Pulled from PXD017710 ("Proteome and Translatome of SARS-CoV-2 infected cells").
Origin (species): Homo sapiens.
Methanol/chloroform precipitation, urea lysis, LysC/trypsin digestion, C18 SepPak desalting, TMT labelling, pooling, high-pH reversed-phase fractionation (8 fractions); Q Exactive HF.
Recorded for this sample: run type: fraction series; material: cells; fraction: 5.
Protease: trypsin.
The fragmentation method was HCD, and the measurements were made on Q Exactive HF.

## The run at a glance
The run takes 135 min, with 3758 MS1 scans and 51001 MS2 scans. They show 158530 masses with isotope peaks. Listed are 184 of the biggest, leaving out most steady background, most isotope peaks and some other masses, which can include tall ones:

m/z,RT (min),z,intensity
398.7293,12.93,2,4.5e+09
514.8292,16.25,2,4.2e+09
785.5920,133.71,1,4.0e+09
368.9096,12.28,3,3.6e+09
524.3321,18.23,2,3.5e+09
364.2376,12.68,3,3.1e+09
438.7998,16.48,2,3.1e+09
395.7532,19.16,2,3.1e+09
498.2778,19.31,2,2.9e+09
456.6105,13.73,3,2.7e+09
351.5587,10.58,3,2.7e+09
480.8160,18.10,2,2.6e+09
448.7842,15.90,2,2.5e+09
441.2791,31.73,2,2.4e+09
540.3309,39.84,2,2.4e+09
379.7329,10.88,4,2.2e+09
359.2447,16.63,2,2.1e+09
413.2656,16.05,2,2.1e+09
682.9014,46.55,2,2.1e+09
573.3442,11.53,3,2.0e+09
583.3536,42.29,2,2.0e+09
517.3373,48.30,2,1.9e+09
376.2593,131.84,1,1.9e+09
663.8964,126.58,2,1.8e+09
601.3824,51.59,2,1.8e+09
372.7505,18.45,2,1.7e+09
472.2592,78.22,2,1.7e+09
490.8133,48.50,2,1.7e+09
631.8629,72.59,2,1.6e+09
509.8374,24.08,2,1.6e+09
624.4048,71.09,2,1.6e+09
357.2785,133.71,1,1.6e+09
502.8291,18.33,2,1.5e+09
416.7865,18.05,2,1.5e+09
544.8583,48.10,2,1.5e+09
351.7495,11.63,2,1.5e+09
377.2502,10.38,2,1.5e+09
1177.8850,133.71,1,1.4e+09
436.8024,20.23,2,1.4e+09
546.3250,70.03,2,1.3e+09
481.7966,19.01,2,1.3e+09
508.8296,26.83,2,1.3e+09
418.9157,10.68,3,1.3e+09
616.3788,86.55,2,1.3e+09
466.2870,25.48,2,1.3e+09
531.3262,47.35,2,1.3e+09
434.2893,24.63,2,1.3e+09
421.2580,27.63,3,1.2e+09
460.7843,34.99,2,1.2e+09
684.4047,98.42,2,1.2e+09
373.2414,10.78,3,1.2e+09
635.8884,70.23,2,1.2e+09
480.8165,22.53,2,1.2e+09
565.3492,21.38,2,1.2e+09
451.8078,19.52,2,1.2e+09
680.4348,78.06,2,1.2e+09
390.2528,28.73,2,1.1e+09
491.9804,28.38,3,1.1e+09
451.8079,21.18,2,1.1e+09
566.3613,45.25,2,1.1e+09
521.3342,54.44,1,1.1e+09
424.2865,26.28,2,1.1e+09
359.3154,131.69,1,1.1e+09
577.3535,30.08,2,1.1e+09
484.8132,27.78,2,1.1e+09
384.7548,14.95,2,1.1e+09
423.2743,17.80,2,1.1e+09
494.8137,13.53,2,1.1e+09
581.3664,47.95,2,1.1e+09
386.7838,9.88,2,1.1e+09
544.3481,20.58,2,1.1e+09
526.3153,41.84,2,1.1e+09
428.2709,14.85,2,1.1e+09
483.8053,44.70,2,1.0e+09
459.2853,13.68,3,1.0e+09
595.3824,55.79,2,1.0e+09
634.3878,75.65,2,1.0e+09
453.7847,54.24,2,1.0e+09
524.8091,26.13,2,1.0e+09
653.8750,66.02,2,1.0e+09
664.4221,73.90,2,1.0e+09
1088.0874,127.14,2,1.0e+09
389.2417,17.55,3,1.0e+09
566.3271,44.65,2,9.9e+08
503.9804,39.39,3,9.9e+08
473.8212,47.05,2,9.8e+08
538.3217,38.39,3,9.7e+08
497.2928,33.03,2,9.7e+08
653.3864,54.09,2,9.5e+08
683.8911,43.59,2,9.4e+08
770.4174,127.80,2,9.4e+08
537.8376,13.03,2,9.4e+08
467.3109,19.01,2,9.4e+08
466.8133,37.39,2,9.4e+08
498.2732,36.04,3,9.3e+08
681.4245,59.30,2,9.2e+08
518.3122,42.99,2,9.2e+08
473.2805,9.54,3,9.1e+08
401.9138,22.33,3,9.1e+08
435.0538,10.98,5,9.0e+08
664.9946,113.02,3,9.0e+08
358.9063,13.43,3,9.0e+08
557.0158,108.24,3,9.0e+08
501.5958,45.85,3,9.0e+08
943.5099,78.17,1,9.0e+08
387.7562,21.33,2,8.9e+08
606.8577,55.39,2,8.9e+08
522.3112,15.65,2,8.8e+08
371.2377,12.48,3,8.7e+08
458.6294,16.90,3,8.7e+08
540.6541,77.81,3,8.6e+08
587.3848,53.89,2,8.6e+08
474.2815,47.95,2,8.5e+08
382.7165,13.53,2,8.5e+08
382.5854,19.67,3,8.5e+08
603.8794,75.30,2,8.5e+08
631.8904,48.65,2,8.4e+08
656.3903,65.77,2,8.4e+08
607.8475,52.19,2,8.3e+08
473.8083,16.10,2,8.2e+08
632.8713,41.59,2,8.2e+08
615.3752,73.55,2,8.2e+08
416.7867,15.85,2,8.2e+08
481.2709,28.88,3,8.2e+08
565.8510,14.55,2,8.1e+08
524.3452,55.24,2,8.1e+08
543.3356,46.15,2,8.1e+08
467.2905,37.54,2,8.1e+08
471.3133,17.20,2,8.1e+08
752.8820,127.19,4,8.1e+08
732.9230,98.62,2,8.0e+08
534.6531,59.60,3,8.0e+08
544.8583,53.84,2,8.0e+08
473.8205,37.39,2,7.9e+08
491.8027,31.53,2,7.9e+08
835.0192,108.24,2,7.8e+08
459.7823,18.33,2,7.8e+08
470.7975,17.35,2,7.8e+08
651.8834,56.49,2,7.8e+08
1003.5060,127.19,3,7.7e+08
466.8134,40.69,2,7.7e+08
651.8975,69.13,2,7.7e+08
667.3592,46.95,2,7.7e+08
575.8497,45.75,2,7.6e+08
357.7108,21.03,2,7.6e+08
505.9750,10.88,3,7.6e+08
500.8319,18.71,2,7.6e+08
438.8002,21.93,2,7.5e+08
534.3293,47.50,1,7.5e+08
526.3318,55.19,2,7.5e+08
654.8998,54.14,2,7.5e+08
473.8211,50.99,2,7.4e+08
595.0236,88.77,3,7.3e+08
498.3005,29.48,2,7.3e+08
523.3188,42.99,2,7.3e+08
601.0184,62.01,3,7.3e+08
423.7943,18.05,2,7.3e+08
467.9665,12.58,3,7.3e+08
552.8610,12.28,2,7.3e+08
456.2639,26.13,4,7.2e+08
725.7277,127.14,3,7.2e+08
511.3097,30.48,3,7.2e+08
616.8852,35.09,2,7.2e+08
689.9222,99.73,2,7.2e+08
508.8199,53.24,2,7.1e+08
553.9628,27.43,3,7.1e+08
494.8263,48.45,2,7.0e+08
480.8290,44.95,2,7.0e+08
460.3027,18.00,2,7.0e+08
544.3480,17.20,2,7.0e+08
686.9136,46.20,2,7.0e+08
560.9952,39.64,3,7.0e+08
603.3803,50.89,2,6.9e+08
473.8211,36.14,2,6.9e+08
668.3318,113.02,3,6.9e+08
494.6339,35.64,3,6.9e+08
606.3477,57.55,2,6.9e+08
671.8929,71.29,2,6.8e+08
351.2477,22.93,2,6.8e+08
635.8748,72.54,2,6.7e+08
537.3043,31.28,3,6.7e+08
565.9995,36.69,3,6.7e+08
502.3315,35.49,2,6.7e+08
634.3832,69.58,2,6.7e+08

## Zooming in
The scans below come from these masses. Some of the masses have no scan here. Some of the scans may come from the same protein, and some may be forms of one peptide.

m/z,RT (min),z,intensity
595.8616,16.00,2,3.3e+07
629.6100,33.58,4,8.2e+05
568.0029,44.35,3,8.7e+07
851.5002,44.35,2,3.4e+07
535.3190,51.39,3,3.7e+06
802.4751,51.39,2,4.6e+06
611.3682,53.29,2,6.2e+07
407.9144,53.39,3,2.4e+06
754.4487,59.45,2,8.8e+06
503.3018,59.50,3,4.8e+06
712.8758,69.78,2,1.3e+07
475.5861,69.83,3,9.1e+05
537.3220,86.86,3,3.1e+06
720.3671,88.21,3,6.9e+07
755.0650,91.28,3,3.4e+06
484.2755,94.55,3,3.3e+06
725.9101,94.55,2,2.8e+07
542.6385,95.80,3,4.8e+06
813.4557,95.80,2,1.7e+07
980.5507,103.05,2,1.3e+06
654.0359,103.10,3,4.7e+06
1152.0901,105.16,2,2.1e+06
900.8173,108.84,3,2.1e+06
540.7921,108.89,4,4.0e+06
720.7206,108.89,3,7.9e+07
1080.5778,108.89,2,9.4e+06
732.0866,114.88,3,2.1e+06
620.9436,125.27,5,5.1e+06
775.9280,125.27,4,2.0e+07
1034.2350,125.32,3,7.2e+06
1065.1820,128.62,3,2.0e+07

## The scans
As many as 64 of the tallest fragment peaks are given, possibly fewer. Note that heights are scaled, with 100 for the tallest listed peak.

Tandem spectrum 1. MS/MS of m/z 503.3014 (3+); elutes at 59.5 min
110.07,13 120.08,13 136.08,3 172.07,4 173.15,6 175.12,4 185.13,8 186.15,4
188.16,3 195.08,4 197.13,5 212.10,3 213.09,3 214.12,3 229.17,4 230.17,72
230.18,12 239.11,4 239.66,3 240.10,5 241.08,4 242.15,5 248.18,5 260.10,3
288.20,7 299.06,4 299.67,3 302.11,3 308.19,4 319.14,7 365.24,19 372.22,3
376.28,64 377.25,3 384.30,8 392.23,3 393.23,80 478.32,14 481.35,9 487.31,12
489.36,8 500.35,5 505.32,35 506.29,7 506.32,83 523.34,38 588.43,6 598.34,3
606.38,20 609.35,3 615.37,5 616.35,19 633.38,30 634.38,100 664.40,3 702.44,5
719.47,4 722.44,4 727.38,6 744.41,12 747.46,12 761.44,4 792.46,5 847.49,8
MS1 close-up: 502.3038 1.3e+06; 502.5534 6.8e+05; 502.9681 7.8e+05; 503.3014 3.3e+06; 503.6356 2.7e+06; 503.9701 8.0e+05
Candidate peptides:
- (+229.16)-YLQLQQEK(+229.16) | 0.99
Protein: Golgi integral membrane protein 4 (GOLIM4, O00461)
Annotated peaks: 136.08 = immonium Y; 230.17 = tag ion; 242.15 = internal LQ; 308.19 = y3-H2O++; 365.24 = a1; 372.22 = y4-H2O++; 376.28 = y1; 393.23 = b1; 478.32 = a2; 487.31 = y2-H2O; 505.32 = y2; 506.32 = b2; 606.38 = a3; 615.37 = y3-H2O; 616.35 = y3-NH3; 633.38 = y3; 634.38 = b3; 719.47 = a4; 744.41 = y4-NH3; 747.46 = b4; 761.44 = y4

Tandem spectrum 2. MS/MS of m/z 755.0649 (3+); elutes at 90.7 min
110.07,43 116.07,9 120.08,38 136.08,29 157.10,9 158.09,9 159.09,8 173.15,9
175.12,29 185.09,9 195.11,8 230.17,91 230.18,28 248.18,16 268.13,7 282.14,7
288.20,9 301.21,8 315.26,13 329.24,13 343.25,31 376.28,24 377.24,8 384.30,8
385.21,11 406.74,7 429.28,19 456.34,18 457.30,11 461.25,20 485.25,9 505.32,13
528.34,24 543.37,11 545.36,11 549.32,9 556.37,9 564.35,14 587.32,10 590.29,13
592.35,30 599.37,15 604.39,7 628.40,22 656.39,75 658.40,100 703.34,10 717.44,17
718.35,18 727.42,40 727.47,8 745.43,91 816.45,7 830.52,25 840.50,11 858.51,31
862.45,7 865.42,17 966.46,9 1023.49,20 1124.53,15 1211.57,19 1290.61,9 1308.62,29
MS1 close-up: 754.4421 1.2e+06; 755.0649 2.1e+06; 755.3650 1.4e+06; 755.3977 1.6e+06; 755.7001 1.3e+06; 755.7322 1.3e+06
Candidate peptides:
- (+229.16)-LLSDSLPPSTGTFQEAQSR | 0.99
Protein: Talin-1 (TLN1, Q9Y490)
Annotated peaks: 120.08 = immonium F; 157.10 = internal PS-CO; 158.09 = y1-NH3; 175.12 = y1; 185.09 = internal PS; 195.11 = internal PP; 230.17 = tag ion; 282.14 = internal PPS; 315.26 = a1; 343.25 = b1; 456.34 = b2; 461.25 = y4; 543.37 = b3; 590.29 = y5; 658.40 = b4; 703.34 = y13++; 717.44 = a5; 718.35 = y6; 727.42 = b5-H2O; 745.43 = b5; 830.52 = a6; 840.50 = b6-H2O; 858.51 = b6; 865.42 = y7; 966.46 = y8; 1023.49 = y9; 1124.53 = y10; 1211.57 = y11; 1290.61 = y12-H2O; 1308.62 = y12

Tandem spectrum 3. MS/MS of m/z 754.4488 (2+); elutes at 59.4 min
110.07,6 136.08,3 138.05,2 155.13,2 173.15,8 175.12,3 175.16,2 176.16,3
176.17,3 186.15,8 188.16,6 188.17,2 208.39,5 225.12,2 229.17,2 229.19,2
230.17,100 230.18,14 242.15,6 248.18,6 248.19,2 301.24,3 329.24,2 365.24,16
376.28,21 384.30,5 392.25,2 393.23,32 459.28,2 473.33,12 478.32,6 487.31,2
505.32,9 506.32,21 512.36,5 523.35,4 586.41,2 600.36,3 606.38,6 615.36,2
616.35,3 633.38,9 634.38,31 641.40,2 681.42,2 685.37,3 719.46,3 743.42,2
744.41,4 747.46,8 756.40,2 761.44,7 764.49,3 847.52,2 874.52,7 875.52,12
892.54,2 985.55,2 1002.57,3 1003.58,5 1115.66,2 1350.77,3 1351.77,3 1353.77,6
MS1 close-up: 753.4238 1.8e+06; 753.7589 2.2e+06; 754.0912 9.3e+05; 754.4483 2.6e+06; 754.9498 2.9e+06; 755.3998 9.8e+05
The same neutral mass as scan 1, at another charge and at about the same time. Shared peaks include scan 1's b1, b2, b3, b4, y1, y2, y3 and y4.
Candidate peptides:
- (+229.16)-YLQLQQEK(+229.16) | 0.99
Protein: Golgi integral membrane protein 4 (GOLIM4, O00461)
Annotated peaks: 136.08 = immonium Y; 230.17 = tag ion; 242.15 = internal LQ; 365.24 = a1; 376.28 = y1; 393.23 = b1; 478.32 = a2; 487.31 = y2-H2O; 505.32 = y2; 506.32 = b2; 606.38 = a3; 615.36 = y3-H2O; 616.35 = y3-NH3; 633.38 = y3; 634.38 = b3; 719.46 = a4; 743.42 = y4-H2O; 744.41 = y4-NH3; 747.46 = b4; 761.44 = y4; 847.52 = a5; 874.52 = y5; 875.52 = b5; 1002.57 = y6; 1003.58 = b6; 1115.66 = y7

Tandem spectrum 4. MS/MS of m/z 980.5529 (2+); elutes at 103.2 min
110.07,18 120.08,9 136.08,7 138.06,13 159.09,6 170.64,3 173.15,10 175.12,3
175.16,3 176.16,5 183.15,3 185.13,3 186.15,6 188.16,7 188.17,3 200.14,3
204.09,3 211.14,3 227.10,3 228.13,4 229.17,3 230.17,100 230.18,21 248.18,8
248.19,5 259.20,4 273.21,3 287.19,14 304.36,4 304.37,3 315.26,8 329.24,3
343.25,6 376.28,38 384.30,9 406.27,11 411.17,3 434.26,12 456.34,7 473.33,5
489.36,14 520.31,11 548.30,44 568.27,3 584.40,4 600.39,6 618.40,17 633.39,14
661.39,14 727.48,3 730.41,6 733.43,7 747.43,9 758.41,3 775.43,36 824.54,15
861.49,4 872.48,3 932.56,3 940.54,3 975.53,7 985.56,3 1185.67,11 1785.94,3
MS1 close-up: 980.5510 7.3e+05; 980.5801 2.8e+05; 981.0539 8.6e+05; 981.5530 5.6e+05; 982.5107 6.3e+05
Candidate peptides:
- (+229.16)-GFNLNPLNQDELK(+229.16) | 0.99
Protein: p53 and DNA damage-regulated protein 1 (PDRG1, Q9NUG6)
Annotated peaks: 120.08 = immonium F; 183.15 = internal PL-CO; 200.14 = internal NL-CO; 211.14 = internal PL; 228.13 = internal NL; 230.17 = tag ion; 259.20 = a1; 287.19 = b1; 376.28 = y1; 406.27 = a2; 434.26 = b2; 489.36 = y2; 520.31 = a3; 548.30 = b3; 568.27 = internal PLNQD; 600.39 = y3-H2O; 618.40 = y3; 633.39 = a4; 661.39 = b4; 733.43 = y4; 747.43 = a5; 758.41 = b5-NH3; 775.43 = b5; 861.49 = y5; 872.48 = b6; 975.53 = y6; 985.56 = b7; 1185.67 = y8

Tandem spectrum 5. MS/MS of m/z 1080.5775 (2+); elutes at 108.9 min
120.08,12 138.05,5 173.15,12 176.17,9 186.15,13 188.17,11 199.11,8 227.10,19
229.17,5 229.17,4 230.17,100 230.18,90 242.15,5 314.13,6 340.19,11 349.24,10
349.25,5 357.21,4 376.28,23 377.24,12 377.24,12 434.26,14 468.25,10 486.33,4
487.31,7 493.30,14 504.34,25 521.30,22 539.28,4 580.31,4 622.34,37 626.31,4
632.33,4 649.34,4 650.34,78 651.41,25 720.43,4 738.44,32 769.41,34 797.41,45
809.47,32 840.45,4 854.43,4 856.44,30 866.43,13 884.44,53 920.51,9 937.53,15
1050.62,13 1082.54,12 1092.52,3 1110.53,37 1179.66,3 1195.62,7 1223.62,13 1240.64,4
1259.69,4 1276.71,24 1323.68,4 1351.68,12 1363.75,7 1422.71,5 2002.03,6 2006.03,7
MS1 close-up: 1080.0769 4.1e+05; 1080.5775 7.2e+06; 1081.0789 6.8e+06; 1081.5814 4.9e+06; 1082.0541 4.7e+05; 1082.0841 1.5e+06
Candidate peptides:
- (+229.16)-FGSEFSPELQASFQK(+229.16) | 0.99
Protein: Hemoglobin fetal subunit beta (P02081, Bos taurus) (or a close relative), a common contaminant
Annotated peaks: 120.08 = immonium F; 199.11 = internal PE-CO; 227.10 = internal PE; 230.17 = tag ion; 242.15 = internal LQ; 314.13 = internal SPE; 340.19 = internal PEL; 349.24 = a1; 376.28 = y1; 377.24 = b1; 434.26 = b2; 468.25 = internal PELQ; 486.33 = y2-H2O; 487.31 = y2-NH3; 493.30 = a3; 504.34 = y2; 521.30 = b3; 539.28 = internal PELQA; 622.34 = a4; 626.31 = internal PELQAS; 632.33 = b4-H2O; 650.34 = b4; 651.41 = y3; 720.43 = y4-H2O; 738.44 = y4; 769.41 = a5; 797.41 = b5; 809.47 = y5; 856.44 = a6; 866.43 = b6-H2O; 884.44 = b6; 920.51 = y6-NH3; 937.53 = y6; 1050.62 = y7; 1082.54 = a8; 1092.52 = b8-H2O; 1110.53 = b8; 1179.66 = y8; 1195.62 = a9; 1223.62 = b9; 1259.69 = y9-NH3; 1276.71 = y9; 1323.68 = a10; 1351.68 = b10; 1363.75 = y10; 1422.71 = b11

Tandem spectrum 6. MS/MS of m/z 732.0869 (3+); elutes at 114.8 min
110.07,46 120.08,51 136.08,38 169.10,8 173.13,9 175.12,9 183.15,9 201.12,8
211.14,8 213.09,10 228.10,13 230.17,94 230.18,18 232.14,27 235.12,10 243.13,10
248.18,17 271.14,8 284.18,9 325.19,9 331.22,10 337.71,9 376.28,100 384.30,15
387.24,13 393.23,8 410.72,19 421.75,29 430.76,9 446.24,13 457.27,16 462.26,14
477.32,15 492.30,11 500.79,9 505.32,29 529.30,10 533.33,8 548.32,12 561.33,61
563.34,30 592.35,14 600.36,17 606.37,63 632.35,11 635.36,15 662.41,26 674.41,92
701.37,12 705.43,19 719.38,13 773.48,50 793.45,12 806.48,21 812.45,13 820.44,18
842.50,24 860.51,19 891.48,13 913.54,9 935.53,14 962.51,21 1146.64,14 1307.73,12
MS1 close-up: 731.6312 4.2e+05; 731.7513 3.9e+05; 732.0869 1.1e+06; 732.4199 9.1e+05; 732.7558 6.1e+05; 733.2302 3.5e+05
Candidate peptides:
- (+229.16)-TMVIVSASGAIETVTEK(+229.16) | 0.99
Protein: Tetratricopeptide repeat protein 33 (TTC33, Q6PID6)
Annotated peaks: 173.13 = internal TV-CO; 201.12 = internal TV; 230.17 = tag ion; 243.13 = internal IE; 331.22 = b1; 376.28 = y1; 462.26 = b2; 505.32 = y2; 533.33 = a3; 561.33 = b3; 606.37 = y3; 674.41 = b4; 705.43 = y4; 773.48 = b5; 806.48 = y5; 842.50 = b6-H2O; 860.51 = b6; 913.54 = b7-H2O; 935.53 = y6; 1146.64 = b10

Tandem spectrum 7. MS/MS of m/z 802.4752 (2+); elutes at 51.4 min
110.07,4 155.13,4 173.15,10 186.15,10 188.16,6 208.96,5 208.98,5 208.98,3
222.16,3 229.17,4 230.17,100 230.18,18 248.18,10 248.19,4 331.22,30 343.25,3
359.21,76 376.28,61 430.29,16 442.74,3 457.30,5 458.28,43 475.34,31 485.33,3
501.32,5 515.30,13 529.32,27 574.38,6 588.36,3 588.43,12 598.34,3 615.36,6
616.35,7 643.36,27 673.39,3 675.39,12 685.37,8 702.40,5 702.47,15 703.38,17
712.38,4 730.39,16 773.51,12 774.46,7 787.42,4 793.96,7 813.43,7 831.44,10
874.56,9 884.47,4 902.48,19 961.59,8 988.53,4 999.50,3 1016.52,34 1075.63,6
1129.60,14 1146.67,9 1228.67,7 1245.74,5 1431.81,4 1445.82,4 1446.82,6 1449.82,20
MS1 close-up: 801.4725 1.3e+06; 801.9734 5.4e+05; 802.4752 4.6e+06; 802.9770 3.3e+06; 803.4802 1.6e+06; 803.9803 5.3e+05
Candidate peptides:
- (+229.16)-EVANSTANLVK(+229.16) | 0.99
Protein: Talin-1 (TLN1, Q9Y490) (or a close relative)
Annotated peaks: 230.17 = tag ion; 331.22 = a1; 359.21 = b1; 376.28 = y1; 430.29 = a2; 458.28 = b2; 475.34 = y2; 501.32 = a3; 529.32 = b3; 588.43 = y3; 615.36 = a4; 643.36 = b4; 702.40 = a5; 702.47 = y4; 712.38 = b5-H2O; 730.39 = b5; 773.51 = y5; 793.96 = p-NH3++; 813.43 = b6-H2O; 831.44 = b6; 874.56 = y6; 884.47 = b7-H2O; 902.48 = b7; 961.59 = y7; 988.53 = a8; 999.50 = b8-NH3; 1016.52 = b8; 1075.63 = y8; 1129.60 = b9; 1146.67 = y9; 1228.67 = b10; 1245.74 = y10

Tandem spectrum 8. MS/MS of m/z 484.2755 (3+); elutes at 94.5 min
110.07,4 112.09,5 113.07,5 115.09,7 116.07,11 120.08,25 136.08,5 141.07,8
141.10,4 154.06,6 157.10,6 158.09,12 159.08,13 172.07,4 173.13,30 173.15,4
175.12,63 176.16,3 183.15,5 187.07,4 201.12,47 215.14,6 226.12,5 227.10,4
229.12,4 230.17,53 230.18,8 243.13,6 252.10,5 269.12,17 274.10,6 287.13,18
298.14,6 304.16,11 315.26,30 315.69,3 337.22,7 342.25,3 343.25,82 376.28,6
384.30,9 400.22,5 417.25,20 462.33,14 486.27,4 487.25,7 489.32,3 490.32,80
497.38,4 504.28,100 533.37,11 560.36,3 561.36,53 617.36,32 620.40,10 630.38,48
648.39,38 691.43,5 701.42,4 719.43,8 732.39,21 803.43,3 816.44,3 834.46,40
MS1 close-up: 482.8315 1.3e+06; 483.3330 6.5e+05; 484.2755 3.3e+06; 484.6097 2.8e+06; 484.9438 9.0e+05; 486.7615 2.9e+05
Candidate peptides:
- (+229.16)-LFASADISLER | 0.99
Protein: Gasdermin-E (GSDME, O60443)
Annotated peaks: 112.09 = immonium R-NH3; 120.08 = immonium F; 141.07 = internal AS-H2O; 158.09 = y1-NH3; 159.08 = internal AS; 173.13 = internal IS-CO; 175.12 = y1; 187.07 = internal AD; 201.12 = internal IS; 215.14 = internal LE-CO; 229.12 = internal DI; 230.17 = tag ion; 243.13 = internal LE; 274.10 = internal SAD; 287.13 = y2-NH3; 304.16 = y2; 315.26 = a1; 343.25 = b1; 400.22 = y3-NH3; 417.25 = y3; 462.33 = a2; 486.27 = y4-H2O; 487.25 = y4-NH3; 490.32 = b2; 504.28 = y4; 533.37 = a3; 561.36 = b3; 617.36 = y5; 620.40 = a4; 630.38 = b4-H2O; 648.39 = b4; 691.43 = a5; 701.42 = b5-H2O; 719.43 = b5; 732.39 = y6; 803.43 = y7; 816.44 = b6-H2O; 834.46 = b6

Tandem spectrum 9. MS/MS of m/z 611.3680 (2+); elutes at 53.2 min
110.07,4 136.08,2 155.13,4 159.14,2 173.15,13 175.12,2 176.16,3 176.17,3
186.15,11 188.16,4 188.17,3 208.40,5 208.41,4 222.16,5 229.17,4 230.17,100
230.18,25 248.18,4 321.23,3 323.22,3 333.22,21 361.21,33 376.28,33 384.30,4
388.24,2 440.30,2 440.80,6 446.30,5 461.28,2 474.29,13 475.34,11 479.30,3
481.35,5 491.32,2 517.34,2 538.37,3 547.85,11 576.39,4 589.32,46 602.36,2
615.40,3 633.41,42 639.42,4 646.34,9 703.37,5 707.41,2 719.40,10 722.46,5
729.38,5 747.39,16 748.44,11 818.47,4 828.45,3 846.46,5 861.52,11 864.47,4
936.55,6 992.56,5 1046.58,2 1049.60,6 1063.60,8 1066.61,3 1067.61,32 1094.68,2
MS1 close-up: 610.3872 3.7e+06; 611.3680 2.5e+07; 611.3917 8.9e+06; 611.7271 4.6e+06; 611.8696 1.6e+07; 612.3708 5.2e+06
Candidate peptides:
- (+229.16)-MLDGTVK(+229.16) | 0.99
Protein: Talin-1 (TLN1, Q9Y490)
Annotated peaks: 230.17 = tag ion; 333.22 = a1; 361.21 = b1; 376.28 = y1; 446.30 = a2; 474.29 = b2; 475.34 = y2; 576.39 = y3; 589.32 = b3; 602.36 = p-H2O++; 615.40 = y4-H2O; 633.41 = y4; 646.34 = b4; 719.40 = a5; 729.38 = b5-H2O; 747.39 = b5; 748.44 = y5; 818.47 = a6; 828.45 = b6-H2O; 846.46 = b6; 861.52 = y6

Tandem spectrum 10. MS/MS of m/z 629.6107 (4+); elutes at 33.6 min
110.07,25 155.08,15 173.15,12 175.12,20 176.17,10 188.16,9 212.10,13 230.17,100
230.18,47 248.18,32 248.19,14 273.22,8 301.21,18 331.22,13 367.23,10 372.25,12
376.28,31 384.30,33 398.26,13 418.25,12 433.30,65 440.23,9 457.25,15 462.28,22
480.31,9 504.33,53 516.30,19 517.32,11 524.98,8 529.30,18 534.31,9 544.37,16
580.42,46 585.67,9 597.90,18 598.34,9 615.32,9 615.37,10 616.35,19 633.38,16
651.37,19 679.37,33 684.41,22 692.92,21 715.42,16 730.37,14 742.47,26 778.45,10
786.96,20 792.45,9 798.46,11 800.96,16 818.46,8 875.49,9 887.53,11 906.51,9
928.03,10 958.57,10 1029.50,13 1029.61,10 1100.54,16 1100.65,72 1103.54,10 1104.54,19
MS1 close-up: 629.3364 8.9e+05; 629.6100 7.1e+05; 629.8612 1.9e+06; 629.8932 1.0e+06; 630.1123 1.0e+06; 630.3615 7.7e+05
Candidate peptides:
- (+229.16)-HLLRPRPGLDSEPGGAEAGK(+229.16) | 0.99
Protein: Neurobeachin-like protein 2 (NBEAL2, Q6ZNJ1)
Annotated peaks: 110.07 = immonium H; 212.10 = internal PGG; 230.17 = tag ion; 367.23 = b1; 376.28 = y1; 433.30 = y2; 462.28 = b10+++; 480.31 = b2; 504.33 = y3; 534.31 = b12+++; 585.67 = b14+++; 615.37 = y4-H2O; 616.35 = y4-NH3; 633.38 = y4; 679.37 = y18+++; 684.41 = b10-NH3++; 692.92 = b10++; 792.45 = b12-NH3++; 800.96 = b12++; 818.46 = y7; 906.51 = b15++

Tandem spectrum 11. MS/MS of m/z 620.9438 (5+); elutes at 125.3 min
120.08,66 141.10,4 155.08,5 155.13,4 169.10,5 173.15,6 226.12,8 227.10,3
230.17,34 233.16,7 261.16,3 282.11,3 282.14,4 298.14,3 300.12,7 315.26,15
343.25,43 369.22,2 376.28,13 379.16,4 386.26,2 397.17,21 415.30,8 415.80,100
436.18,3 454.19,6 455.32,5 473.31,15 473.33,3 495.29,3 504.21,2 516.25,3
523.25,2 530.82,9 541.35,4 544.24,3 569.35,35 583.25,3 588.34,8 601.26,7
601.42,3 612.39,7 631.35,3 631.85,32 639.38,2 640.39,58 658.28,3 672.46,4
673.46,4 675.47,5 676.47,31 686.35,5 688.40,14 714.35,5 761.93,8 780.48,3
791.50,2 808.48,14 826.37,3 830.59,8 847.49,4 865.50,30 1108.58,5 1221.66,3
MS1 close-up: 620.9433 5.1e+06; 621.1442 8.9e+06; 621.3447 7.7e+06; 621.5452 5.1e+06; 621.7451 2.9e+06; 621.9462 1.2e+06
Candidate peptides:
- (+229.16)-IPEAPAGPPSDFGLFLSDDDPK(+229.16)K(+229.16) | 0.99
Protein: Talin-1 (TLN1, Q9Y490)
Annotated peaks: 120.08 = immonium F; 141.10 = internal AP-CO; 155.08 = internal GP; 169.10 = internal AP; 226.12 = internal PAG; 227.10 = internal PE; 230.17 = tag ion; 233.16 = internal LF-CO; 261.16 = internal LF; 282.11 = internal PSD-H2O; 282.14 = internal PPS; 298.14 = internal PEA; 300.12 = internal PSD; 315.26 = a1; 343.25 = b1; 376.28 = y1; 397.17 = internal PPSD; 415.80 = y3++; 455.32 = internal PK(+229.16); 473.31 = y4++; 504.21 = internal PSDFG; 523.25 = internal PEAPAG; 530.82 = y5++; 541.35 = a3; 544.24 = internal PPSDF; 569.35 = b3; 588.34 = y6++; 601.26 = internal PPSDFG; 612.39 = a4; 631.85 = y7++; 640.39 = b4; 688.40 = y8++; 761.93 = y9++; 780.48 = a6; 808.48 = b6; 830.59 = y3; 847.49 = b7-H2O; 865.50 = b7

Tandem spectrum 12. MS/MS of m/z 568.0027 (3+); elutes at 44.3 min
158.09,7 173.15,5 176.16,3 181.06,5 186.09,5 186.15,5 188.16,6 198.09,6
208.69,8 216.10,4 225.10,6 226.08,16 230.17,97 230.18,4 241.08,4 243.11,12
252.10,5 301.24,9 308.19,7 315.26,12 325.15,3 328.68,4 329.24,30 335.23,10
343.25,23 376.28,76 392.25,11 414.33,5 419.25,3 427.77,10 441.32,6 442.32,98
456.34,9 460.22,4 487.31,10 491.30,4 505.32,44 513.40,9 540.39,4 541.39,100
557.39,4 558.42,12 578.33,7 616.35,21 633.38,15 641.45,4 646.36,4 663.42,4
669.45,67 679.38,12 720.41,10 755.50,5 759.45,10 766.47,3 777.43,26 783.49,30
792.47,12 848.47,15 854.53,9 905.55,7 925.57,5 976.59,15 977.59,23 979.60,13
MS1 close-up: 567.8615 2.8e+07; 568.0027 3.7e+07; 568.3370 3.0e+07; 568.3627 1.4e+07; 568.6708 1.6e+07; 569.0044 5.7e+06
Candidate peptides:
- (+229.16)-VLVQNAAGSQEK(+229.16) | 0.99
Protein: Talin-1 (TLN1, Q9Y490)
Annotated peaks: 158.09 = internal NA-CO; 186.09 = internal NA; 198.09 = internal SQ-H2O; 216.10 = internal SQ; 230.17 = tag ion; 243.11 = internal QN; 301.24 = a1; 308.19 = y3-H2O++; 329.24 = b1; 376.28 = y1; 414.33 = a2; 442.32 = b2; 487.31 = y2-H2O; 505.32 = y2; 513.40 = a3; 541.39 = b3; 616.35 = y3-NH3; 633.38 = y3; 641.45 = a4; 669.45 = b4; 720.41 = y4; 755.50 = a5; 766.47 = b5-NH3; 777.43 = y5; 783.49 = b5; 848.47 = y6; 854.53 = b6; 925.57 = b7

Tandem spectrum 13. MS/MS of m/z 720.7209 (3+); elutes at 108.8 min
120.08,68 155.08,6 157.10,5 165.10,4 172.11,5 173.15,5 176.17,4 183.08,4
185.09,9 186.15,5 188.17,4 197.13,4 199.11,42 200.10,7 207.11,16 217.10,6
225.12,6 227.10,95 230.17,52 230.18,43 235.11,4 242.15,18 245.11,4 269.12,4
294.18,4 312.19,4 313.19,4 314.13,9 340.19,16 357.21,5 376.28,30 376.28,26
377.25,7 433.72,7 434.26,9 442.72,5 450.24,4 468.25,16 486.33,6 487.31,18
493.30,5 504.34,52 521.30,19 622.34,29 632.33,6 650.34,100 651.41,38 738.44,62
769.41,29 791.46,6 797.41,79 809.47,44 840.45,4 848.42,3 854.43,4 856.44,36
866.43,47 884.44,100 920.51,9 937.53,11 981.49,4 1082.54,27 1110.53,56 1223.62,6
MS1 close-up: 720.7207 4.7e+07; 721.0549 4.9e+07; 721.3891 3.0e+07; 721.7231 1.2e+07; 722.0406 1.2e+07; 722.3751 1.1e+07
Same neutral mass as scan 5, in a different charge state and at about the same time. Shared peaks include scan 5's b8, b9, y1, y2, y3, y4, y5 and y6.
Candidate peptides:
- (+229.16)-FGSEFSPELQASFQK(+229.16) | 0.99
Protein: Hemoglobin fetal subunit beta (P02081, Bos taurus) (or a close relative), a common contaminant
Annotated peaks: 120.08 = immonium F; 157.10 = internal SP-CO; 172.11 = internal QA-CO; 185.09 = internal SP; 199.11 = internal PE-CO; 200.10 = internal QA; 207.11 = internal FS-CO; 217.10 = internal FS-H2O; 227.10 = internal PE; 230.17 = tag ion; 235.11 = internal FS; 242.15 = internal LQ; 313.19 = internal LQA; 314.13 = internal SPE; 340.19 = internal PEL; 376.28 = y1; 434.26 = b2; 468.25 = internal PELQ; 486.33 = y2-H2O; 487.31 = y2-NH3; 493.30 = a3; 504.34 = y2; 521.30 = b3; 622.34 = a4; 632.33 = b4-H2O; 650.34 = b4; 651.41 = y3; 738.44 = y4; 769.41 = a5; 791.46 = y5-H2O; 797.41 = b5; 809.47 = y5; 856.44 = a6; 866.43 = b6-H2O; 884.44 = b6; 920.51 = y6-NH3; 937.53 = y6; 981.49 = b7; 1082.54 = a8; 1110.53 = b8; 1223.62 = b9

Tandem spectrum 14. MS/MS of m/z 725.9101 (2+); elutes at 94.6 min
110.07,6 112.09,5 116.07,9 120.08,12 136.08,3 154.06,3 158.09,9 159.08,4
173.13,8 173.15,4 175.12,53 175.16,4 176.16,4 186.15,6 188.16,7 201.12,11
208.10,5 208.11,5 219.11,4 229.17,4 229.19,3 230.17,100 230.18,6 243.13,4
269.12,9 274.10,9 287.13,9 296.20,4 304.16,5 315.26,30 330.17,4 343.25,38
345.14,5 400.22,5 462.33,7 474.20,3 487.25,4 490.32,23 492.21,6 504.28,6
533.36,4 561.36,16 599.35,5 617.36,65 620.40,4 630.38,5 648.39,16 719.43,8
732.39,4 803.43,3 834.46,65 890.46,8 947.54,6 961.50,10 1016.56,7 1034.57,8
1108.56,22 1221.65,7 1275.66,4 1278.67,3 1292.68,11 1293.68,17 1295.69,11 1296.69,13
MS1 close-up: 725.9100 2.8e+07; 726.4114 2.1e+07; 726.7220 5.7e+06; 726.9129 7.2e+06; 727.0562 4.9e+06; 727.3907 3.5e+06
The same neutral mass as scan 8, at another charge and at about the same time. Shared peaks include that scan's b5, b6, y1, y2, y4, y5, y6 and y7.
Candidate peptides:
- (+229.16)-LFASADISLER | 0.99
Protein: Gasdermin-E (GSDME, O60443)
Annotated peaks: 112.09 = immonium R-NH3; 120.08 = immonium F; 158.09 = y1-NH3; 159.08 = internal AS; 173.13 = internal IS-CO; 175.12 = y1; 201.12 = internal IS; 219.11 = internal FA; 230.17 = tag ion; 243.13 = internal LE; 274.10 = internal SAD; 287.13 = y2-NH3; 304.16 = y2; 315.26 = a1; 330.17 = internal SLE; 343.25 = b1; 345.14 = internal ASAD; 400.22 = y3-NH3; 462.33 = a2; 487.25 = y4-NH3; 490.32 = b2; 504.28 = y4; 533.36 = a3; 561.36 = b3; 599.35 = y5-H2O; 617.36 = y5; 620.40 = a4; 630.38 = b4-H2O; 648.39 = b4; 719.43 = b5; 732.39 = y6; 803.43 = y7; 834.46 = b6; 890.46 = y8; 947.54 = b7; 961.50 = y9; 1016.56 = b8-H2O; 1034.57 = b8; 1108.56 = y10

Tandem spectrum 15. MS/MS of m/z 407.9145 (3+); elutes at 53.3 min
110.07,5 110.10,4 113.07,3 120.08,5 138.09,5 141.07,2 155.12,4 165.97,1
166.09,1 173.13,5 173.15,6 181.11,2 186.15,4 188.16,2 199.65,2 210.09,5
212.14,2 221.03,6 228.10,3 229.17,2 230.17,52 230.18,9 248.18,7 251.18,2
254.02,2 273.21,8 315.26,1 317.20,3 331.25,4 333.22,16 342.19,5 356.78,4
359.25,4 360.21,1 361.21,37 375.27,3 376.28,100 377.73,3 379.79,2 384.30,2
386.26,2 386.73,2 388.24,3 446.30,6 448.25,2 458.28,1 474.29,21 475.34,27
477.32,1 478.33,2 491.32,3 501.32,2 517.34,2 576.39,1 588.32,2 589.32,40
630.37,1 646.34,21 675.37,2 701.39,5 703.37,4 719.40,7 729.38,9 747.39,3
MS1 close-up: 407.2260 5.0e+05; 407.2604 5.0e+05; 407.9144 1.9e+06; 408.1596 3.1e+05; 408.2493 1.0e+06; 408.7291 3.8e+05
The same neutral mass as scan 9, at another charge and at about the same time. The peaks in common include scan 9's b1, b2, b3, b4, b5, y1, y2 and y3.
Candidate peptides:
- (+229.16)-MLDGTVK(+229.16) | 0.99
Protein: Talin-1 (TLN1, Q9Y490)
Annotated peaks: 230.17 = tag ion; 333.22 = a1; 359.25 = y1-NH3; 361.21 = b1; 376.28 = y1; 446.30 = a2; 474.29 = b2; 475.34 = y2; 576.39 = y3; 589.32 = b3; 646.34 = b4; 719.40 = a5; 729.38 = b5-H2O; 747.39 = b5

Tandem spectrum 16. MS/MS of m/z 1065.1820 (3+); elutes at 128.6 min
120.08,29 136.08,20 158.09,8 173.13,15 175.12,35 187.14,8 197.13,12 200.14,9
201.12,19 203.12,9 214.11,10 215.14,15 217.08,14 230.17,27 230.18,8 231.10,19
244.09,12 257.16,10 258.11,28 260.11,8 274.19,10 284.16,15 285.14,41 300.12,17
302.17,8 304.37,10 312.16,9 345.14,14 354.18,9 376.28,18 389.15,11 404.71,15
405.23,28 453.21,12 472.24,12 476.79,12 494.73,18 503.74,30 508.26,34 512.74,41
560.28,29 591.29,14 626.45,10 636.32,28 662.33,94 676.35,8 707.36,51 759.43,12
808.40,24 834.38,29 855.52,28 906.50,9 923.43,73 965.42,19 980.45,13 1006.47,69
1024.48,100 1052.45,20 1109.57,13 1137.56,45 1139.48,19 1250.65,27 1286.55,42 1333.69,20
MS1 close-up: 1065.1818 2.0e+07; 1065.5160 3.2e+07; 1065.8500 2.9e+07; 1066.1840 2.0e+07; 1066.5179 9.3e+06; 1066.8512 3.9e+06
Candidate peptides:
- (+229.16)-YDQATDTILTVTENIFSSMGDAGEMVR | 0.99
Protein: Talin-1 (TLN1, Q9Y490)
Annotated peaks: 120.08 = immonium F; 136.08 = immonium Y; 158.09 = y1-NH3; 173.13 = internal TV-CO; 175.12 = y1; 187.14 = internal TI-CO; 197.13 = internal TI-H2O; 201.12 = internal TV; 215.14 = internal TI; 217.08 = internal TD; 230.17 = tag ion; 231.10 = internal TE; 244.09 = internal DQ; 257.16 = y2-NH3; 258.11 = internal AGE; 274.19 = y2; 284.16 = internal TVT-H2O; 302.17 = internal TVT; 345.14 = internal TEN; 389.15 = internal AGEM; 405.23 = y3; 508.26 = b2; 591.29 = y5; 636.32 = b3; 662.33 = y6; 707.36 = b4; 808.40 = b5; 834.38 = y8; 923.43 = b6; 965.42 = y9; 1006.47 = b7-H2O; 1024.48 = b7; 1052.45 = y10; 1109.57 = a8; 1137.56 = b8; 1139.48 = y11; 1250.65 = b9; 1286.55 = y12; 1333.69 = b10-H2O

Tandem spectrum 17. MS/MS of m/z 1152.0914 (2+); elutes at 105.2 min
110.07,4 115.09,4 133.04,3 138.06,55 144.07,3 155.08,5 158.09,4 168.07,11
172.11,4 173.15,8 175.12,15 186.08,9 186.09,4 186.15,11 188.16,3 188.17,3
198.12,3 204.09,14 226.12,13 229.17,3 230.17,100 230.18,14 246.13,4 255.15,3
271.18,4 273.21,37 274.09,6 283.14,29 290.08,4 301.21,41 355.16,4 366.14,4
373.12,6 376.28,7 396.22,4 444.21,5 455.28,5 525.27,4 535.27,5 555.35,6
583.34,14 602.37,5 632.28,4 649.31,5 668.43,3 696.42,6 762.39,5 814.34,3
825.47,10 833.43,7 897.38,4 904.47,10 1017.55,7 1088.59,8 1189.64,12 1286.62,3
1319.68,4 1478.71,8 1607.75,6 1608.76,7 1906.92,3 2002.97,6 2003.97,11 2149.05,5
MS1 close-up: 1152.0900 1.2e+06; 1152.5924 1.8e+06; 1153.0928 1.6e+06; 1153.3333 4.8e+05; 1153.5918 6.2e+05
Candidate peptides:
- (+229.16)-APGQLEC(+57.02)ETAIAALNSC(+57.02)LR | 0.99
Protein: Talin-1 (TLN1, Q9Y490)
Annotated peaks: 133.04 = immonium C(cam); 158.09 = y1-NH3; 175.12 = y1; 230.17 = tag ion; 271.18 = y2-NH3; 273.21 = a1; 283.14 = internal PGQ; 301.21 = b1; 396.22 = internal PGQL; 455.28 = b3; 525.27 = internal PGQLE; 535.27 = y4; 555.35 = a4; 583.34 = b4; 632.28 = y5-NH3; 649.31 = y5; 668.43 = a5; 696.42 = b5; 762.39 = y6; 825.47 = b6; 833.43 = y7; 904.47 = y8; 1017.55 = y9; 1088.59 = y10; 1189.64 = y11; 1286.62 = b10; 1478.71 = y13; 1607.75 = y14; 1608.76 = y14 isotope; 2002.97 = y18; 2003.97 = y18 isotope

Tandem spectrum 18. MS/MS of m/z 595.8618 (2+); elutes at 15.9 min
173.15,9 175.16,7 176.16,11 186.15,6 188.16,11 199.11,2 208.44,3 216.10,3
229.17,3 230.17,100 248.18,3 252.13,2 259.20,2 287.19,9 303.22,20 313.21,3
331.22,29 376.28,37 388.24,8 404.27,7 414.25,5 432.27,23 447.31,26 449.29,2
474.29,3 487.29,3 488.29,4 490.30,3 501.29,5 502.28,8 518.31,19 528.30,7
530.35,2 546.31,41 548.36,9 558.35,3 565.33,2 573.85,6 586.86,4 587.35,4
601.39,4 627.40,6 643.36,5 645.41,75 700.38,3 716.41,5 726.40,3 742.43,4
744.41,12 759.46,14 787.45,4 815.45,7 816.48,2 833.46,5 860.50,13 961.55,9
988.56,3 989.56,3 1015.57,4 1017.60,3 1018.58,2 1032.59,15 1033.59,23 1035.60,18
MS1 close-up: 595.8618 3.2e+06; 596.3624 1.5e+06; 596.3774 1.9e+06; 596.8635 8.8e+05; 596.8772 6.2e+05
Candidate peptides:
- (+229.16)-TTNPTAK(+229.16) | 0.99
Protein: Talin-1 (TLN1, Q9Y490)
Annotated peaks: 199.11 = internal PT; 216.10 = internal TN; 230.17 = tag ion; 303.22 = a1; 331.22 = b1; 376.28 = y1; 404.27 = a2; 414.25 = b2-H2O; 432.27 = b2; 447.31 = y2; 518.31 = a3; 528.30 = b3-H2O; 530.35 = y3-H2O; 546.31 = b3; 548.36 = y3; 586.86 = p-H2O++; 587.35 = p-NH3++; 627.40 = y4-H2O; 643.36 = b4; 645.41 = y4; 716.41 = a5; 726.40 = b5-H2O; 742.43 = y5-NH3; 744.41 = b5; 759.46 = y5; 787.45 = a6; 815.45 = b6; 860.50 = y6

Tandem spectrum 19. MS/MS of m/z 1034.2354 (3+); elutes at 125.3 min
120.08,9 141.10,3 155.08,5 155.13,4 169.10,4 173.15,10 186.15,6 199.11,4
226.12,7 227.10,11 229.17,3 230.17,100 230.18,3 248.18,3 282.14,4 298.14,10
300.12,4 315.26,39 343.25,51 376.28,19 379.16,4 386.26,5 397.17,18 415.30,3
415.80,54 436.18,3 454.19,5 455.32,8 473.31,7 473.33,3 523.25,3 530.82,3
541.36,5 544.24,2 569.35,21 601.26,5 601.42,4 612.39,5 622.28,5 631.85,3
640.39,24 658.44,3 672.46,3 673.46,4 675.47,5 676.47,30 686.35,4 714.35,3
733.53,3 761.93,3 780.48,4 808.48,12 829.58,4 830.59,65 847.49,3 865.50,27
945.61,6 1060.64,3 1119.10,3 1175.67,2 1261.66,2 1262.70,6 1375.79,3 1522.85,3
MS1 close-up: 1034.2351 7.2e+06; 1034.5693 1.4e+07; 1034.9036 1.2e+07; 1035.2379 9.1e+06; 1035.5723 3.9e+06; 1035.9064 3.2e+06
The same neutral mass as scan 11, in a different charge state and at about the same time. The peaks in common include that scan's b7, y1, y3, y3++, y4++, y5++, y7++ and y9++.
Candidate peptides:
- (+229.16)-IPEAPAGPPSDFGLFLSDDDPK(+229.16)K(+229.16) | 0.99
Protein: Talin-1 (TLN1, Q9Y490)
Annotated peaks: 120.08 = immonium F; 141.10 = internal AP-CO; 155.08 = internal GP; 169.10 = internal AP; 199.11 = internal PE-CO; 226.12 = internal PAG; 227.10 = internal PE; 230.17 = tag ion; 282.14 = internal PPS; 298.14 = internal PEA; 300.12 = internal PSD; 315.26 = a1; 343.25 = b1; 376.28 = y1; 397.17 = internal PPSD; 415.80 = y3++; 455.32 = internal PK(+229.16); 473.31 = y4++; 523.25 = internal PEAPAG; 530.82 = y5++; 541.36 = a3; 544.24 = internal PPSDF; 569.35 = b3; 601.26 = internal PPSDFG; 612.39 = a4; 631.85 = y7++; 640.39 = b4; 733.53 = y2; 761.93 = y9++; 780.48 = a6; 808.48 = b6; 830.59 = y3; 847.49 = b7-H2O; 865.50 = b7; 945.61 = y4; 1060.64 = y5; 1175.67 = y6; 1261.66 = b11; 1262.70 = y7; 1375.79 = y8; 1522.85 = y9

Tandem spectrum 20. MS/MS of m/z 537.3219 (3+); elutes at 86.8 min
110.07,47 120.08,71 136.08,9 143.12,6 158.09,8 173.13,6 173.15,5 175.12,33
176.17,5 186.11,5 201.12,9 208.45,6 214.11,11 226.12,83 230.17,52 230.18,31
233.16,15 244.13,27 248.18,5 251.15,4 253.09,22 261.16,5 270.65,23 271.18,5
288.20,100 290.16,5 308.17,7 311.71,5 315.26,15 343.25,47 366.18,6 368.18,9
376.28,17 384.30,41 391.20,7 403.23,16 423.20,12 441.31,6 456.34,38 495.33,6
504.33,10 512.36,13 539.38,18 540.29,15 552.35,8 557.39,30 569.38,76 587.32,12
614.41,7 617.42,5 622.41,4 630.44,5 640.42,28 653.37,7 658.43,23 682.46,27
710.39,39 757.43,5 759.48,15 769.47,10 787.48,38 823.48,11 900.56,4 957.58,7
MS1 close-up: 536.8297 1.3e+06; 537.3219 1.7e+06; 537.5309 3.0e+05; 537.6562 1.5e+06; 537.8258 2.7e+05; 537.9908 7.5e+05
Candidate peptides:
- (+229.16)-ILTTEIGLHDLR | 0.99
Protein: ATP-binding cassette sub-family C member 4 (ABCC4, O15439)
Annotated peaks: 110.07 = immonium H; 158.09 = y1-NH3; 175.12 = y1; 230.17 = tag ion; 251.15 = internal LH; 253.09 = internal HD; 270.65 = y4++; 271.18 = y2-NH3; 288.20 = y2; 308.17 = internal GLH; 315.26 = a1; 343.25 = b1; 366.18 = internal LHD; 403.23 = y3; 423.20 = internal GLHD; 456.34 = b2; 539.38 = b3-H2O; 540.29 = y4; 557.39 = b3; 630.44 = a4; 640.42 = b4-H2O; 653.37 = y5; 658.43 = b4; 710.39 = y6; 759.48 = a5; 769.47 = b5-H2O; 787.48 = b5; 823.48 = y7; 900.56 = b6; 957.58 = b7

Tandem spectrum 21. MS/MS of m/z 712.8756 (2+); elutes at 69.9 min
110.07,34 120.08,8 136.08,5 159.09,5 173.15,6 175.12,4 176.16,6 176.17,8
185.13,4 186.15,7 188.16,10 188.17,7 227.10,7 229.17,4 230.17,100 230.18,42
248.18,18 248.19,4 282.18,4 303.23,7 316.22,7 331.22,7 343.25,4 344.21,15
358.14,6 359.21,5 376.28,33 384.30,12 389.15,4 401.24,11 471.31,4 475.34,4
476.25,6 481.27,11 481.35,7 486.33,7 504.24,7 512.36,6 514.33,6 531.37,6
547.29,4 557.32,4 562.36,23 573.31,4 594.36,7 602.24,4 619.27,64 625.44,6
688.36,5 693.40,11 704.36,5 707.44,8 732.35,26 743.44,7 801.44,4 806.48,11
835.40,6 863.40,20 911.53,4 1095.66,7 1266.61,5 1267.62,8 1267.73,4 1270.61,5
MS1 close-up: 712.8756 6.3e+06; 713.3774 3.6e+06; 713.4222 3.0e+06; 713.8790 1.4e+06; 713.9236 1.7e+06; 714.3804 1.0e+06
Candidate peptides:
- (+229.16)-NC(+57.02)DLMWK(+229.16) | 0.99
Protein: Dihydropteridine reductase (QDPR, P09417)
Annotated peaks: 159.09 = immonium W; 230.17 = tag ion; 316.22 = a1; 344.21 = b1; 376.28 = y1; 389.15 = internal C(+57.02)DL; 476.25 = a2; 504.24 = b2; 562.36 = y2; 602.24 = b3-NH3; 619.27 = b3; 693.40 = y3; 704.36 = p-NH3++; 732.35 = b4; 806.48 = y4; 835.40 = a5; 863.40 = b5

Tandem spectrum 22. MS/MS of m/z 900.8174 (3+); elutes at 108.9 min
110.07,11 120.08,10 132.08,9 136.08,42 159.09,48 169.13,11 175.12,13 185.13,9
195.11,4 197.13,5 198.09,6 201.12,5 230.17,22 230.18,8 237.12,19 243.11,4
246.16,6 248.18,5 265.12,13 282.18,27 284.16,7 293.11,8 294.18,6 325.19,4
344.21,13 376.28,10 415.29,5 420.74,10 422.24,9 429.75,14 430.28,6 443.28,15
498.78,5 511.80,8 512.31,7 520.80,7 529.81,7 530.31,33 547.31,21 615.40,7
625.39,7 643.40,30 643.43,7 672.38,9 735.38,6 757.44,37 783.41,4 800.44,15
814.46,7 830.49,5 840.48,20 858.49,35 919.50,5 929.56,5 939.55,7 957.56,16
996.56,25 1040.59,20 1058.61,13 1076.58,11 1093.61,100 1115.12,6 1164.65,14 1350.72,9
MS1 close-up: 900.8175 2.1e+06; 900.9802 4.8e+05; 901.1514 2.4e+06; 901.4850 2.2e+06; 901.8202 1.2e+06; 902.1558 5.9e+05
Candidate peptides:
- (+229.16)-NVSINTVTYEWAPPVQNQALAR | 0.99
Protein: Testin (TES, Q9UGI8)
Annotated peaks: 136.08 = immonium Y; 159.09 = immonium W; 169.13 = internal PV-CO; 175.12 = y1; 185.13 = internal AL; 195.11 = internal PP; 197.13 = internal PV; 201.12 = internal SI; 230.17 = tag ion; 237.12 = internal TY-CO; 243.11 = internal QN; 246.16 = y2; 265.12 = internal TY; 293.11 = internal YE; 294.18 = internal PPV; 325.19 = internal PVQ; 344.21 = b1; 415.29 = a2; 422.24 = internal PPVQ; 430.28 = y4; 443.28 = b2; 498.78 = y9++; 512.31 = b3-H2O; 530.31 = b3; 547.31 = y10++; 615.40 = a4; 625.39 = b4-H2O; 643.40 = b4; 672.38 = y6; 757.44 = b5; 783.41 = y7-NH3; 800.44 = y7; 830.49 = a6; 840.48 = b6-H2O; 858.49 = b6; 929.56 = a7; 939.55 = b7-H2O; 957.56 = b7; 996.56 = y9; 1040.59 = b8-H2O; 1058.61 = b8; 1076.58 = y10-NH3; 1093.61 = y10; 1164.65 = y11; 1350.72 = b10

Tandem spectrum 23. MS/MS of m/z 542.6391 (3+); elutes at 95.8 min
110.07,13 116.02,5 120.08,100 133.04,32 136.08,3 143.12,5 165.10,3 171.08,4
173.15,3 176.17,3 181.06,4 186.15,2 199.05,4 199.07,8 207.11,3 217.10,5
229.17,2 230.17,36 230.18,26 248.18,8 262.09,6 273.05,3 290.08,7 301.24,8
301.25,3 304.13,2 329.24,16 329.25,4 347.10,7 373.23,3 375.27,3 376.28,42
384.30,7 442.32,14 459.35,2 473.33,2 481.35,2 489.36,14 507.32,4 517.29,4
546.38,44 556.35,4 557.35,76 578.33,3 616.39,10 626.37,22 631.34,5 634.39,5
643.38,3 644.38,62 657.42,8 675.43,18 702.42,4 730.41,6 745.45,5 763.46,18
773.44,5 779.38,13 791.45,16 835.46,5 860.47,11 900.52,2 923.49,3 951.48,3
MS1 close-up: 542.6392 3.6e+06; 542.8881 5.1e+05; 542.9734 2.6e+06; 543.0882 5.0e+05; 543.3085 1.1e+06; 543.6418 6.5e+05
Candidate peptides:
- (+229.16)-VLDSFC(+57.02)EGLK(+229.16) | 0.99
Protein: Hemoglobin fetal subunit beta (P02081, Bos taurus) (or a close relative), a common contaminant
Annotated peaks: 120.08 = immonium F; 133.04 = immonium C(cam); 230.17 = tag ion; 262.09 = internal C(+57.02)E-CO; 290.08 = internal C(+57.02)E; 301.24 = a1; 329.24 = b1; 347.10 = internal C(+57.02)EG; 376.28 = y1; 442.32 = b2; 489.36 = y2; 546.38 = y3; 557.35 = b3; 616.39 = a4; 626.37 = b4-H2O; 644.38 = b4; 657.42 = y4-H2O; 675.43 = y4; 763.46 = a5; 773.44 = b5-H2O; 791.45 = b5; 835.46 = y5; 923.49 = a6; 951.48 = b6

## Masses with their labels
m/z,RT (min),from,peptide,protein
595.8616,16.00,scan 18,(+229.16)-TTNPTAK(+229.16),TLN1
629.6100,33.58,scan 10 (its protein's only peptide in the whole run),(+229.16)-HLLRPRPGLDSEPGGAEAGK(+229.16),NBEAL2 (rests on one peptide)
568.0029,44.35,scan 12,(+229.16)-VLVQNAAGSQEK(+229.16),TLN1
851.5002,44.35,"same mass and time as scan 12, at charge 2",(+229.16)-VLVQNAAGSQEK(+229.16),TLN1
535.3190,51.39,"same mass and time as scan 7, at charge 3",(+229.16)-EVANSTANLVK(+229.16),TLN1 (or a close relative)
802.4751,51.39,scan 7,(+229.16)-EVANSTANLVK(+229.16),TLN1 (or a close relative)
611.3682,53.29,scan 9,(+229.16)-MLDGTVK(+229.16),TLN1
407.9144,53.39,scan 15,(+229.16)-MLDGTVK(+229.16),TLN1
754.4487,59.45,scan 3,(+229.16)-YLQLQQEK(+229.16),GOLIM4
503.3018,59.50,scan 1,(+229.16)-YLQLQQEK(+229.16),GOLIM4
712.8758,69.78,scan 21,(+229.16)-NC(+57.02)DLMWK(+229.16),QDPR
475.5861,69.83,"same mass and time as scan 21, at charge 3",(+229.16)-NC(+57.02)DLMWK(+229.16),QDPR
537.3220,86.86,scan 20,(+229.16)-ILTTEIGLHDLR,ABCC4
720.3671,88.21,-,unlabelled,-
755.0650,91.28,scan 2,(+229.16)-LLSDSLPPSTGTFQEAQSR,TLN1
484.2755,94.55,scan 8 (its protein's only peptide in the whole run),(+229.16)-LFASADISLER,GSDME (rests on one peptide)
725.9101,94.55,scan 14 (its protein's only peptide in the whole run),(+229.16)-LFASADISLER,GSDME (rests on one peptide)
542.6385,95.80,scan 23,(+229.16)-VLDSFC(+57.02)EGLK(+229.16),"Hemoglobin fetal subunit beta (P02081) of Bos taurus (or a close relative), a contaminant"
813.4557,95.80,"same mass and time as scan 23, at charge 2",(+229.16)-VLDSFC(+57.02)EGLK(+229.16),"Hemoglobin fetal subunit beta (P02081) of Bos taurus (or a close relative), a contaminant"
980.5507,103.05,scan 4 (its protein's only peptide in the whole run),(+229.16)-GFNLNPLNQDELK(+229.16),PDRG1 (rests on one peptide)
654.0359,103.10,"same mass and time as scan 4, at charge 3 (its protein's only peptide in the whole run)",(+229.16)-GFNLNPLNQDELK(+229.16),PDRG1 (rests on one peptide)
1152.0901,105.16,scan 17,(+229.16)-APGQLEC(+57.02)ETAIAALNSC(+57.02)LR,TLN1
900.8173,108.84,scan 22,(+229.16)-NVSINTVTYEWAPPVQNQALAR,TES
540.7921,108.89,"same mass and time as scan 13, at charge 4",(+229.16)-FGSEFSPELQASFQK(+229.16),"Hemoglobin fetal subunit beta (P02081) of Bos taurus (or a close relative), a contaminant"
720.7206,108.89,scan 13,(+229.16)-FGSEFSPELQASFQK(+229.16),"Hemoglobin fetal subunit beta (P02081) of Bos taurus (or a close relative), a contaminant"
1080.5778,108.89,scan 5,(+229.16)-FGSEFSPELQASFQK(+229.16),"Hemoglobin fetal subunit beta (P02081) of Bos taurus (or a close relative), a contaminant"
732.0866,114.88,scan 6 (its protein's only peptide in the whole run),(+229.16)-TMVIVSASGAIETVTEK(+229.16),TTC33 (rests on one peptide)
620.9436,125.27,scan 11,(+229.16)-IPEAPAGPPSDFGLFLSDDDPK(+229.16)K(+229.16),TLN1
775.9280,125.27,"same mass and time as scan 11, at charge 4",(+229.16)-IPEAPAGPPSDFGLFLSDDDPK(+229.16)K(+229.16),TLN1
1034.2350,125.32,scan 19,(+229.16)-IPEAPAGPPSDFGLFLSDDDPK(+229.16)K(+229.16),TLN1
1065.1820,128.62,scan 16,(+229.16)-YDQATDTILTVTENIFSSMGDAGEMVR,TLN1

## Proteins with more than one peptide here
- Scans 2, 7, 9, 11, 12, 15, 16, 17, 18 and 19: 8 peptides of Talin-1 (TLN1, Q9Y490). These scans cover residues 36-58, 92-98, 798-824, 1223-1241, 1516-1522, 1531-1541, 1655-1673 and 2032-2043 of its 2541 residues. 1 of the peptides could also come from a close relative.
- Scans 5, 13 and 23: 2 peptides of Hemoglobin fetal subunit beta (P02081, Bos taurus), a common contaminant. These scans cover residues 66-75 and 117-131 of its 145 residues.